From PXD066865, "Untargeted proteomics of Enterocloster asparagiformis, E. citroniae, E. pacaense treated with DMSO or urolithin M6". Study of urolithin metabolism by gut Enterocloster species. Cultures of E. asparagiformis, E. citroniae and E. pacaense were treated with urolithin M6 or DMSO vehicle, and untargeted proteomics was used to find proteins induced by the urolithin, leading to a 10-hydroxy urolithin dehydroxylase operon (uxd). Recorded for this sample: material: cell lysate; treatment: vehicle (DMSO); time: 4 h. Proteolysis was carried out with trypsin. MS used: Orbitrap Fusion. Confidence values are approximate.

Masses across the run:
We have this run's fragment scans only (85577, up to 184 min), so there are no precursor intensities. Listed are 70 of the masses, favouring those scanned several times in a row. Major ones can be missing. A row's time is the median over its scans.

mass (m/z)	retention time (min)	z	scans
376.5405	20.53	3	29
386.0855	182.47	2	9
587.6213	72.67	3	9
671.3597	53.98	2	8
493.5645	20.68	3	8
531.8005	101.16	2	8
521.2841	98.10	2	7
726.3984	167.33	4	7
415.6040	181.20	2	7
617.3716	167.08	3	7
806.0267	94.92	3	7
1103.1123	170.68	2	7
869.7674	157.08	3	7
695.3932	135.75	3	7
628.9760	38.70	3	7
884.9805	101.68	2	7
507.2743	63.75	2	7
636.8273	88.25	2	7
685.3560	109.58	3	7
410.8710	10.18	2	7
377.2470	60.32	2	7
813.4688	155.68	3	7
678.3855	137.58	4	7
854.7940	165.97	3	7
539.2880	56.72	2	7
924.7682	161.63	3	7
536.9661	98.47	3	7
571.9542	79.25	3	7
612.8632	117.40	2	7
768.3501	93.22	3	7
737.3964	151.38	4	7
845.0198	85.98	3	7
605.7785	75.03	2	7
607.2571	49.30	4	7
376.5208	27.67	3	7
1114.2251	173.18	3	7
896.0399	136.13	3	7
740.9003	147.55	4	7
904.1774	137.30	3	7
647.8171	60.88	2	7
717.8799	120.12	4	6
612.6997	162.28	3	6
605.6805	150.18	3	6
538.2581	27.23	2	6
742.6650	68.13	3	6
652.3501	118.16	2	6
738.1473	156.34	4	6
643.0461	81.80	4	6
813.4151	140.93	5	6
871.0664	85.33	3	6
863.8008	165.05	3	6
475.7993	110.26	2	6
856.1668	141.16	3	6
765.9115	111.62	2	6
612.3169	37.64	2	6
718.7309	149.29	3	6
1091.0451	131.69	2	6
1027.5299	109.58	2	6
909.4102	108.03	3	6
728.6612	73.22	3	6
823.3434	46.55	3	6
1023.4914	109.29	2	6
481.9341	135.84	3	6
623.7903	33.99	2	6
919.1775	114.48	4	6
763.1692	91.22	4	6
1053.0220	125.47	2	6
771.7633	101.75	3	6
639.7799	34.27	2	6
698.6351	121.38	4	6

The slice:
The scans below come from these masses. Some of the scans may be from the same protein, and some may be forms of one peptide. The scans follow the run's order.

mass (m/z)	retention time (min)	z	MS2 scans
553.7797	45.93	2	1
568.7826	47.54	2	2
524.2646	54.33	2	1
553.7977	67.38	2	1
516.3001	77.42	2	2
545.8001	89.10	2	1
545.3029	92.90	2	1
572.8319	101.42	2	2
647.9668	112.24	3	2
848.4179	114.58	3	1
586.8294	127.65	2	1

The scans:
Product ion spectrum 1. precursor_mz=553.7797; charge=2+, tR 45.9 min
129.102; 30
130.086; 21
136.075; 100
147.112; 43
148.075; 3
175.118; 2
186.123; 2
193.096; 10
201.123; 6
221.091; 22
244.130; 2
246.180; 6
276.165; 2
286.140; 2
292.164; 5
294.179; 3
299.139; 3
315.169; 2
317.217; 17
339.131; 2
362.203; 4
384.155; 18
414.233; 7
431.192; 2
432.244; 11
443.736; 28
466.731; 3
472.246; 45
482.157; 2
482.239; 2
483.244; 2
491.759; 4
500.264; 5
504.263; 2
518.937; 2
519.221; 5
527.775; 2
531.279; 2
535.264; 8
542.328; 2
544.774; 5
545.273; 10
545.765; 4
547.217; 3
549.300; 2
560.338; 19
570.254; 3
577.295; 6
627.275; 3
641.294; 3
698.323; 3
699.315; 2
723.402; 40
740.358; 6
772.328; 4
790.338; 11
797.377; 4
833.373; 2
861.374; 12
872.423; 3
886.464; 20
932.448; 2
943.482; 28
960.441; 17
Assignment: YGYYKDAVK [99%]
From: Phosphoglucomutase (ABID13_002388, A0A3E2VC02, Enterocloster citroniae)
Ion assignments:
y1: 147.112
y2: 246.180
y3: 317.217
y4: 432.244
y5: 560.338
y6: 723.402
y6^2: 362.203
y7: 886.464
y7^2: 443.736
y8: 943.482
y8^2: 472.246
b2: 221.091
b3: 384.155
b4: 547.217
b6: 790.338
b7: 861.374
b7^2: 431.192
b8: 960.441
y1-H2O: 129.102
y1-NH3: 130.086
y4-H2O: 414.233
y5-H2O: 542.328
b6-H2O: 772.328
a2: 193.096
a4: 519.221
a8: 932.448
prec-H2O^2: 544.774
int KD: 244.130
int DAV: 286.140
int YK: 292.164
int YYKD: 570.254
Y immonium: 136.075

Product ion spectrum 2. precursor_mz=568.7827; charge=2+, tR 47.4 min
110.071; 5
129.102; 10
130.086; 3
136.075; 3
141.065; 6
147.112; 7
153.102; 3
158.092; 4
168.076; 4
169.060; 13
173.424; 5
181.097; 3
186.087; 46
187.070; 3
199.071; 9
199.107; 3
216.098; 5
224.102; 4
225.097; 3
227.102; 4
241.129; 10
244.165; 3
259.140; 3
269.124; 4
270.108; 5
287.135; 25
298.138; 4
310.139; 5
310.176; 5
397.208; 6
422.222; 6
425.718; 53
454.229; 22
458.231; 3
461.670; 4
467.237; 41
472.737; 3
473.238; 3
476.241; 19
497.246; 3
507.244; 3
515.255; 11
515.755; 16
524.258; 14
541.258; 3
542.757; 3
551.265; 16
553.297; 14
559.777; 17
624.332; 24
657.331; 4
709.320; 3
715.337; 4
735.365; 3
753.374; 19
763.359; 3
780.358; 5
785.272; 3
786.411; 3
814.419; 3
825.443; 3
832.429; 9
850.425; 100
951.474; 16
Assignment: ANTPEAVGSYK [99%]
From: Phosphoglucomutase (ABID13_002388, A0A3E2VC02, Enterocloster citroniae)
Ion assignments:
y1: 147.112
y2: 310.176
y3: 397.208
y4: 454.229
y5: 553.297
y6: 624.332
y7: 753.374
y8: 850.425
y8^2: 425.718
y9: 951.474
y9^2: 476.241
b2: 186.087
b3: 287.135
y1-H2O: 129.102
y1-NH3: 130.086
y7-H2O: 735.365
y9-H2O^2: 467.237
y10-H2O^2: 524.258
b2-H2O: 168.076
b2-NH3: 169.060
b3-H2O: 269.124
b3-NH3: 270.108
a2: 158.092
a3: 259.140
prec-H2O^2: 559.777
int TP-H2O: 181.097
int TP: 199.107
int NT: 216.098
int PE: 227.102
int PEA: 298.138
int PEAVGS: 541.258
Y immonium: 136.075

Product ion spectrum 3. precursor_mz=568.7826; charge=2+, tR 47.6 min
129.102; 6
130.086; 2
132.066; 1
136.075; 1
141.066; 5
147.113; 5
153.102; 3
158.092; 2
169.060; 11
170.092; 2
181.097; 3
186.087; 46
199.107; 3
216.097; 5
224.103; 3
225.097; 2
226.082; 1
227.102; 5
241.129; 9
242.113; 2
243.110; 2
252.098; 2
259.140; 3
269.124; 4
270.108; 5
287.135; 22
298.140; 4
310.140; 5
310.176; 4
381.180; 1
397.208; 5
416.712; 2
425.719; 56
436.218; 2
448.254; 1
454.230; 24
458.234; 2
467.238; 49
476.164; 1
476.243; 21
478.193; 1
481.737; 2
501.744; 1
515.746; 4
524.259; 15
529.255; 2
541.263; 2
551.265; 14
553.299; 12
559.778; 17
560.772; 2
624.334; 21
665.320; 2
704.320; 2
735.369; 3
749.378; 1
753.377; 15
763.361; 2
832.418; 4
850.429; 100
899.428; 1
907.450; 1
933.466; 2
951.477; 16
The same precursor as scan 2 and at about the same time. The peaks in common include that scan's y4, y5, y6, y7, y8, y8^2, y9 and y9^2.
Assignment: ANTPEAVGSYK [99%]
From: Phosphoglucomutase (ABID13_002388, A0A3E2VC02, Enterocloster citroniae)
Ion assignments:
y1: 147.113
y2: 310.176
y3: 397.208
y4: 454.230
y5: 553.299
y6: 624.334
y7: 753.377
y8: 850.429
y8^2: 425.719
y9: 951.477
y9^2: 476.243
b2: 186.087
b3: 287.135
y1-H2O: 129.102
y1-NH3: 130.086
y4-H2O: 436.218
y7-H2O: 735.369
y8-H2O: 832.418
y8-H2O^2: 416.712
y9-H2O: 933.466
y9-H2O^2: 467.238
y10-H2O^2: 524.259
b2-NH3: 169.060
b3-H2O: 269.124
b3-NH3: 270.108
b7-H2O: 665.320
a2: 158.092
a3: 259.140
prec-H2O^2: 559.778
int TP-H2O: 181.097
int TP: 199.107
int NT: 216.097
int PE: 227.102
int PEA: 298.140
int PEAVGS: 541.263
Y immonium: 136.075

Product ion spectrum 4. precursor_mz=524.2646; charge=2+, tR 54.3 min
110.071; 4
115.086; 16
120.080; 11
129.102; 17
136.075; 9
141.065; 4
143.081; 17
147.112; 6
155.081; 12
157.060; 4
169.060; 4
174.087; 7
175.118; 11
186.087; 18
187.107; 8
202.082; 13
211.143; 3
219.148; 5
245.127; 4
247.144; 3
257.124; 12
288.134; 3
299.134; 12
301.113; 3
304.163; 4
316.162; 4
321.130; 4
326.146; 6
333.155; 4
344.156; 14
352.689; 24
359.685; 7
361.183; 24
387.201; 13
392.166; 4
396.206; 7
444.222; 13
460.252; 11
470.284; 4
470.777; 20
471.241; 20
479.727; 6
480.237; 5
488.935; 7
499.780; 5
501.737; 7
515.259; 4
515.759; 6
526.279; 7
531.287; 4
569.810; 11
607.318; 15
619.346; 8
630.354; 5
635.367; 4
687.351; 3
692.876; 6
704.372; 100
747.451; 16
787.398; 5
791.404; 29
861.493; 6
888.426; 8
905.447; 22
Assignment: AANSPFVGER [99%]
From: Dihydroorotase (pyrC, C0DB45, [Clostridium] asparagiforme)
Ion assignments:
y1: 175.118
y2: 304.163
y3: 361.183
y4: 460.252
y5: 607.318
y6: 704.372
y6^2: 352.689
y7: 791.404
y7^2: 396.206
y8: 905.447
b2: 143.081
b3: 257.124
b4: 344.156
b7: 687.351
y7-H2O^2: 387.201
y8-NH3: 888.426
y8-H2O^2: 444.222
y9-NH3^2: 480.237
b4-H2O: 326.146
a2: 115.086
a4: 316.162
prec-H2O^2: 515.259
int NS-CO: 174.087
int AN: 186.087
int NS: 202.082
int FV-CO: 219.148
int PF: 245.127
int FV: 247.144
int NSP: 299.134
F immonium: 120.080

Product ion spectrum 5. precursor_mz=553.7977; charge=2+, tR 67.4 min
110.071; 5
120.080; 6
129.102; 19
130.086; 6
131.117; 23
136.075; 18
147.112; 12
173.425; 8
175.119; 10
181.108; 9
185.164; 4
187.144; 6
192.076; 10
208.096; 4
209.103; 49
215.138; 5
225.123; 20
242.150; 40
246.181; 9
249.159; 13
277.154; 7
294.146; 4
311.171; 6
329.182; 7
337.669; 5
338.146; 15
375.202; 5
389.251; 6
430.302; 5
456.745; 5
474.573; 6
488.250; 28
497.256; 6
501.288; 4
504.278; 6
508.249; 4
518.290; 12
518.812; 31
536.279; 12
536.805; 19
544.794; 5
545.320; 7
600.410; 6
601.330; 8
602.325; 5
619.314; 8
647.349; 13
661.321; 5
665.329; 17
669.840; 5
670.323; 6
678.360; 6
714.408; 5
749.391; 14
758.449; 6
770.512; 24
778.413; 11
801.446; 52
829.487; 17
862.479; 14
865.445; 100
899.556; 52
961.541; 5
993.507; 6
Assignment: IQSIM[+15.9949]ETLR [99%]
From: Phosphoglucomutase (ABID13_002388, A0A3E2VC02, Enterocloster citroniae)
Ion assignments:
y1: 175.119
y3: 389.251
y4: 518.290
y5: 665.329
y6: 778.413
y7: 865.445
y8: 993.507
y8^2: 497.256
b2: 242.150
b3: 329.182
y5-CH4SO: 601.330
y7-CH4SO: 801.446
y8-H2O^2: 488.250
b2-NH3: 225.123
b3-H2O: 311.171
prec-H2O^2: 544.794
Probable co-eluting peptide: AHEGLAVALVK, charge 2, m/z 554.33; its peaks: y1 147.112, b2 209.103, y2 246.181, b3 338.146, y4 430.302, b5 508.249, y6 600.410, b7 678.360, b8 749.391, y8 770.512, b9 862.479, y9 899.556, b10 961.541

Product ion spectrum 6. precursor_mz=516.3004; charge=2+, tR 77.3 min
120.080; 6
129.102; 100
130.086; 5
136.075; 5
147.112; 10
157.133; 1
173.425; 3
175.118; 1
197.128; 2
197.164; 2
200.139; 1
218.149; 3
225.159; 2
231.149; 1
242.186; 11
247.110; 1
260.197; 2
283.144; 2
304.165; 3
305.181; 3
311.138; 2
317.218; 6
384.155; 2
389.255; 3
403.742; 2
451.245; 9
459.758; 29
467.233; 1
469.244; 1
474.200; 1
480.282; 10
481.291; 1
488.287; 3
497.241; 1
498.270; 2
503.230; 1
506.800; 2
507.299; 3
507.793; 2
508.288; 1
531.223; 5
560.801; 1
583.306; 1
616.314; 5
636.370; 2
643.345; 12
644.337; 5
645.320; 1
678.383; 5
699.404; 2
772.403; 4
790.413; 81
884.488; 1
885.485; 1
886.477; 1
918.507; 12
Assignment: IKFYYGIK [99%]
From: Phosphoglucomutase (ABID13_002388, A0A3E2VC02, Enterocloster citroniae)
Ion assignments:
y1: 147.112
y2: 260.197
y3: 317.218
y4: 480.282
y5: 643.345
y6: 790.413
y7: 918.507
y7^2: 459.758
b2: 242.186
b3: 389.255
b6: 772.403
b7: 885.485
y1-H2O: 129.102
y1-NH3: 130.086
y7-NH3^2: 451.245
b2-NH3: 225.159
prec-H2O^2: 507.299
int FY-CO: 283.144
int FY: 311.138
int YYG: 384.155
int FYY: 474.200
int YYGI: 497.241
int FYYG: 531.223
F immonium: 120.080
Y immonium: 136.075

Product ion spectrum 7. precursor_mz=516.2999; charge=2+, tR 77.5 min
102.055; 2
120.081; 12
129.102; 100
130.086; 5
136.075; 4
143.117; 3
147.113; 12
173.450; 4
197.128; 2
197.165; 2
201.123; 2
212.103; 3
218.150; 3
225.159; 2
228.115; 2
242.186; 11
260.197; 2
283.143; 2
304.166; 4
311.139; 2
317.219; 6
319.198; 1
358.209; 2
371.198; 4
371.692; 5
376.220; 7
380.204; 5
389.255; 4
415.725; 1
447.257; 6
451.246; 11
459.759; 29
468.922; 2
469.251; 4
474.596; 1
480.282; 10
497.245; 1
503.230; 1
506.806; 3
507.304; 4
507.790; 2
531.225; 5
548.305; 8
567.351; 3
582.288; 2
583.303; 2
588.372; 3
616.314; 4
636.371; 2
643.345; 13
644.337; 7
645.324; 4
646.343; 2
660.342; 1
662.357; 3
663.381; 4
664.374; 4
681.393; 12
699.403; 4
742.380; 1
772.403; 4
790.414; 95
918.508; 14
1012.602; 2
The same precursor as scan 6 and at about the same time. The peaks in common include scan 6's y1, y2, y3, y4, y5, y6, y7 and y7^2.
Assignment: IKFYYGIK [99%]
From: Phosphoglucomutase (ABID13_002388, A0A3E2VC02, Enterocloster citroniae)
Ion assignments:
y1: 147.113
y2: 260.197
y3: 317.219
y4: 480.282
y5: 643.345
y6: 790.414
y7: 918.508
y7^2: 459.759
b2: 242.186
b3: 389.255
b6: 772.403
y1-H2O: 129.102
y1-NH3: 130.086
y7-NH3^2: 451.246
b2-NH3: 225.159
prec-NH3^2: 507.790
int FY-CO: 283.143
int FY: 311.139
int FYYG: 531.225
F immonium: 120.081
Y immonium: 136.075

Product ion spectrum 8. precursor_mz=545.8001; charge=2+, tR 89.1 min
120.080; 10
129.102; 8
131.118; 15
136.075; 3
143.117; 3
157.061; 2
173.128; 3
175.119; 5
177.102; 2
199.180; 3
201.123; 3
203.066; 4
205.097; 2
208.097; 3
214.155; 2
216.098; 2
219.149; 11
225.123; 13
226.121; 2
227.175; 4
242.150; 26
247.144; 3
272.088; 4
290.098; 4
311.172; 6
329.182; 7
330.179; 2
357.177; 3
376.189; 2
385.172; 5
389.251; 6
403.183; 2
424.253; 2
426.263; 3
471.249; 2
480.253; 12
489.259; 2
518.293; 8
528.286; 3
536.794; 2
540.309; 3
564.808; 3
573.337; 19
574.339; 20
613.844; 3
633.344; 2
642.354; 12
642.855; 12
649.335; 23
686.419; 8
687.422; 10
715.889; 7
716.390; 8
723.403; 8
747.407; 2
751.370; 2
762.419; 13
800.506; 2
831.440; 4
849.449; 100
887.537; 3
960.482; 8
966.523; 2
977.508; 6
Relative to scan 5, the neutral mass is about 16.00 Da lighter. Shared peaks include that scan's b2, b3, y1, y3 and y4. Moved by the same mass, divided by the ion's charge: that scan's y5 to 649.335, y6 to 762.419, y7 to 849.449, y8 to 977.508, y8^2 to 489.259.
Assignment: IQSIMETLR [99%]
From: Phosphoglucomutase (ABID13_002388, A0A3E2VC02, Enterocloster citroniae)
Ion assignments:
y1: 175.119
y3: 389.251
y4: 518.293
y5: 649.335
y6: 762.419
y7: 849.449
y8: 977.508
y8^2: 489.259
b2: 242.150
b3: 329.182
y7-H2O: 831.440
y8-NH3: 960.482
y8-H2O^2: 480.253
b2-NH3: 225.123
b3-H2O: 311.172
b4-H2O: 424.253
a2: 214.155
prec-H2O^2: 536.794
int SI-CO: 173.128
int SI: 201.123
int QS: 216.098
Probable co-eluting peptide: SDSILPSITR, charge 2, m/z 544.80; its peaks: b2 203.066, b3 290.098, b4 403.183, y5 573.337, y6 686.419

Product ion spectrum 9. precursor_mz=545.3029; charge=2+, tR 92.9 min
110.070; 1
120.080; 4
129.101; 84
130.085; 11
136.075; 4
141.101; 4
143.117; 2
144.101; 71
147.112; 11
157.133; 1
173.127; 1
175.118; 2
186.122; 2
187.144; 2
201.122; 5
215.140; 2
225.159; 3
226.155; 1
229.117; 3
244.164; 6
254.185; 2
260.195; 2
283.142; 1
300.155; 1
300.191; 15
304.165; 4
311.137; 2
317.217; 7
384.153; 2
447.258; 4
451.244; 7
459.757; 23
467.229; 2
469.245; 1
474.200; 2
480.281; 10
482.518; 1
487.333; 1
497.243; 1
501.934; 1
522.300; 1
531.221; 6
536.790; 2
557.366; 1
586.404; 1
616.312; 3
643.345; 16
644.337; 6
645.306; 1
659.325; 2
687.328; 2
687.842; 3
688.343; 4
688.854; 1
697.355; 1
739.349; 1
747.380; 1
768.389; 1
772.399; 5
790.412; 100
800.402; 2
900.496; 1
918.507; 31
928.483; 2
Assignment: unassigned

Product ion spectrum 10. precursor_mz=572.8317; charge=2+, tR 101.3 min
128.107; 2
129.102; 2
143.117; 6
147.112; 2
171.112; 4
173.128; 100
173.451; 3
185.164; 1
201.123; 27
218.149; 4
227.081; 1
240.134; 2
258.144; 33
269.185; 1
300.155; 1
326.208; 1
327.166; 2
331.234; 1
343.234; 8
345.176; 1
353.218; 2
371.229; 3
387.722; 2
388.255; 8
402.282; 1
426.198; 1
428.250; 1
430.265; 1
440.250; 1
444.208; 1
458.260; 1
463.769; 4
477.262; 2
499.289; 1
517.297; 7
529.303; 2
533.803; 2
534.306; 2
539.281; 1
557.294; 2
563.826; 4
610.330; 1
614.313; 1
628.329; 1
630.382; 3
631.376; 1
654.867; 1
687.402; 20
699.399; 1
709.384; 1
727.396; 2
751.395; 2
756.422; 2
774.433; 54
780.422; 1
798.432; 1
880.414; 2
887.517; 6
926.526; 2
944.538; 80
Assignment: SIGLSGIEGLAK [99%]
From: Phosphoglucomutase (ABID13_002388, A0A3E2VC02, Enterocloster citroniae)
Ion assignments:
y1: 147.112
y2: 218.149
y3: 331.234
y4: 388.255
y5: 517.297
y6: 630.382
y7: 687.402
y8: 774.433
y8^2: 387.722
y9: 887.517
y10: 944.538
b2: 201.123
b3: 258.144
b4: 371.229
b5: 458.260
y1-H2O: 129.102
y5-H2O: 499.289
y8-H2O: 756.422
y10-H2O: 926.526
y10-H2O^2: 463.769
b3-H2O: 240.134
b4-H2O: 353.218
b5-H2O: 440.250
a2: 173.128
a4: 343.234
a5: 430.265
prec-H2O^2: 563.826
int IG-CO: 143.117
int IG: 171.112
int GIE: 300.155

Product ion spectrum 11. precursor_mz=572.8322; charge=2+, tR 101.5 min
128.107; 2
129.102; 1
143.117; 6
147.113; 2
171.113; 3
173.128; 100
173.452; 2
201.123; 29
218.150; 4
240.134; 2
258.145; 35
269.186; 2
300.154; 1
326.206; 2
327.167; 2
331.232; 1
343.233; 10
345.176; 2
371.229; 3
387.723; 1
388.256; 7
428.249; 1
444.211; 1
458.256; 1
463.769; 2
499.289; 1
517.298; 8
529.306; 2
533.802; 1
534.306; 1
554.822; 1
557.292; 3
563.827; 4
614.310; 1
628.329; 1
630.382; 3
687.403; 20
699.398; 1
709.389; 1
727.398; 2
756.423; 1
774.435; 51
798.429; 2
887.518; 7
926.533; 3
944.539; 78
Same precursor as scan 10 and at about the same time. Shared peaks include that scan's y4, y5, y6, y7, y8, y8^2, y9 and y10.
Assignment: SIGLSGIEGLAK [99%]
From: Phosphoglucomutase (ABID13_002388, A0A3E2VC02, Enterocloster citroniae)
Ion assignments:
y1: 147.113
y2: 218.150
y3: 331.232
y4: 388.256
y5: 517.298
y6: 630.382
y7: 687.403
y8: 774.435
y8^2: 387.723
y9: 887.518
y10: 944.539
b2: 201.123
b3: 258.145
b4: 371.229
b5: 458.256
y1-H2O: 129.102
y5-H2O: 499.289
y8-H2O: 756.423
y10-H2O: 926.533
y10-H2O^2: 463.769
b3-H2O: 240.134
a2: 173.128
a4: 343.233
prec-H2O^2: 563.827
int IG-CO: 143.117
int IG: 171.113
int GIE: 300.154

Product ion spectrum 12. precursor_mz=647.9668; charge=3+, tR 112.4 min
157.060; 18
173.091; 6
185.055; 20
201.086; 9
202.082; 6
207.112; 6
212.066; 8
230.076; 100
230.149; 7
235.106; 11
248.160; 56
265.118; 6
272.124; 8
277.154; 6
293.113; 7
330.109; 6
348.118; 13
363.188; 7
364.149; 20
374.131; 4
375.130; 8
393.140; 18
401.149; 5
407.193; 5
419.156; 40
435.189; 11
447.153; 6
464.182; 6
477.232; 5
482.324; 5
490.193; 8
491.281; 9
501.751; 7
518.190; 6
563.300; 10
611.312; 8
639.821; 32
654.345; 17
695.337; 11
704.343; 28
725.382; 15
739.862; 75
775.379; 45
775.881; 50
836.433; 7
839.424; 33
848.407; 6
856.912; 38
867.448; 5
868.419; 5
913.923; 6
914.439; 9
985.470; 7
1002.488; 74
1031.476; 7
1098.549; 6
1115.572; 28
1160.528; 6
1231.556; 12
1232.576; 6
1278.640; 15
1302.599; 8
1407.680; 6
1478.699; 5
Assignment: no confident match

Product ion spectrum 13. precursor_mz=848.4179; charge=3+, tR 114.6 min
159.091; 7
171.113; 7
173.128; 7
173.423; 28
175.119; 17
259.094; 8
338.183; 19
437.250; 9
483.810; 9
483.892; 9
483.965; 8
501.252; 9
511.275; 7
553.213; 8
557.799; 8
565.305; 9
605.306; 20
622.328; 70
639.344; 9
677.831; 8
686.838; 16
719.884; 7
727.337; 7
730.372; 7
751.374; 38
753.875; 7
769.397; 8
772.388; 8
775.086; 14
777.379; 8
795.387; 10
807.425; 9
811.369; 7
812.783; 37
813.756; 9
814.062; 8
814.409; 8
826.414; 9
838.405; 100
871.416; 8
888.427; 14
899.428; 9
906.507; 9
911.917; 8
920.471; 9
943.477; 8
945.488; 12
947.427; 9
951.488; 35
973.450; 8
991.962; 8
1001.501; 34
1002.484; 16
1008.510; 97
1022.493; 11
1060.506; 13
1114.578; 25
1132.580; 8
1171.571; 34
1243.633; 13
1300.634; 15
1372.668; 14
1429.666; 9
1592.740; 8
Assignment: FGQSGKPADLLEEYGLSEGQVYR [99%]
From: Transketolase, pyridine binding domain protein (CLOSTASPAR_06530, C0DB75, [Clostridium] asparagiforme)
Ion assignments:
y1: 175.119
y2: 338.183
y3: 437.250
y4: 565.305
y5: 622.328
y6: 751.374
y7: 838.405
y8: 951.488
y9: 1008.510
y10: 1171.571
y11: 1300.634
y12: 1429.666
b6: 605.306
b9: 888.427
b10: 1001.501
b10^2: 501.252
b11: 1114.578
b11^2: 557.799
b12: 1243.633
b13: 1372.668
b13^2: 686.838
b15: 1592.740
b13-H2O^2: 677.831
int GL: 171.113
int EE: 259.094

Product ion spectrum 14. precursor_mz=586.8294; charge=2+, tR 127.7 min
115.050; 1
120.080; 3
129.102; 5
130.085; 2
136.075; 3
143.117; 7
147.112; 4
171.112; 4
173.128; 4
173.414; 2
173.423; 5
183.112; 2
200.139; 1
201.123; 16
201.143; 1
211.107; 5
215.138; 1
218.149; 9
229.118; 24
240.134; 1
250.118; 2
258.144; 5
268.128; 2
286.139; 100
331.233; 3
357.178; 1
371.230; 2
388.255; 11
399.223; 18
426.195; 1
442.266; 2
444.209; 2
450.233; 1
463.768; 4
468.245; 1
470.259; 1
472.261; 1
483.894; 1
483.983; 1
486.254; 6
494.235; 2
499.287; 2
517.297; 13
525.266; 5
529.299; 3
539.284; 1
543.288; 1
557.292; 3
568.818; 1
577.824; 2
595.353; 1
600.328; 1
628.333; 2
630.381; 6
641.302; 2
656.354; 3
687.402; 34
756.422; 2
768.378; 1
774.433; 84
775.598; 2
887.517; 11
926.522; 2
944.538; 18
Compared with scan 11, this peptide measures about 27.99 Da heavier. The peaks in common include scan 11's y3, y4, y5, y6, y7, y8, y9 and y10. Moved by the same mass: that scan's b2 to 229.118, b3 to 286.139, b4 to 399.223, b5 to 486.254.
Assignment: [+27.9949]-SIGLSGIEGLAK [70%]; alternatively S[+27.9949]IGLSGIEGLAK [20%]
These differ only in where the modification sits.
From: Phosphoglucomutase (ABID13_002388, A0A3E2VC02, Enterocloster citroniae)
Ion assignments for the first candidate:
y1: 147.112
y2: 218.149
y3: 331.233
y4: 388.255
y5: 517.297
y6: 630.381
y7: 687.402
y8: 774.433
y9: 887.517
y10: 944.538
b2: 229.118
b3: 286.139
b4: 399.223
b5: 486.254
b7: 656.354
y1-H2O: 129.102
y1-NH3: 130.085
y2-H2O: 200.139
y4-NH3: 371.230
y5-H2O: 499.287
y8-H2O: 756.422
y10-H2O: 926.522
y10-H2O^2: 463.768
b2-H2O: 211.107
b3-H2O: 268.128
b5-H2O: 468.245
b6-H2O: 525.266
a2: 201.123
a3: 258.144
prec-H2O^2: 577.824
int IG-CO: 143.117
int IG: 171.112
int GIEG: 357.178

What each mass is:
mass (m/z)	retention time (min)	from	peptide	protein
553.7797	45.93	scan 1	YGYYKDAVK	Phosphoglucomutase (A0A3E2VC02)
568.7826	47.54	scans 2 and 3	ANTPEAVGSYK	Phosphoglucomutase (A0A3E2VC02)
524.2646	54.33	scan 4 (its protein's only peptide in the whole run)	AANSPFVGER	pyrC (rests on one peptide)
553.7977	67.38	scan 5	IQSIM[+15.9949]ETLR	Phosphoglucomutase (A0A3E2VC02)
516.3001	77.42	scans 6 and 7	IKFYYGIK	Phosphoglucomutase (A0A3E2VC02)
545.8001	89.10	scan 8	IQSIMETLR	Phosphoglucomutase (A0A3E2VC02)
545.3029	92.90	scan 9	no label	-
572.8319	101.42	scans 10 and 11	SIGLSGIEGLAK	Phosphoglucomutase (A0A3E2VC02)
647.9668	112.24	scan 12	no label	-
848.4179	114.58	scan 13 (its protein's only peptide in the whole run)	FGQSGKPADLLEEYGLSEGQVYR	Transketolase, pyridine binding domain protein (C0DB75) (rests on one peptide)
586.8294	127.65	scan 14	[+27.9949]-SIGLSGIEGLAK (site uncertain)	Phosphoglucomutase (A0A3E2VC02)

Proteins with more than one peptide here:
- Scans 1, 2, 3, 5, 6, 7, 8, 10, 11 and 14: 5 peptides of Phosphoglucomutase (ABID13_002388, A0A3E2VC02, Enterocloster citroniae). These scans cover residues 453-493 and 545-552 of its 578 residues.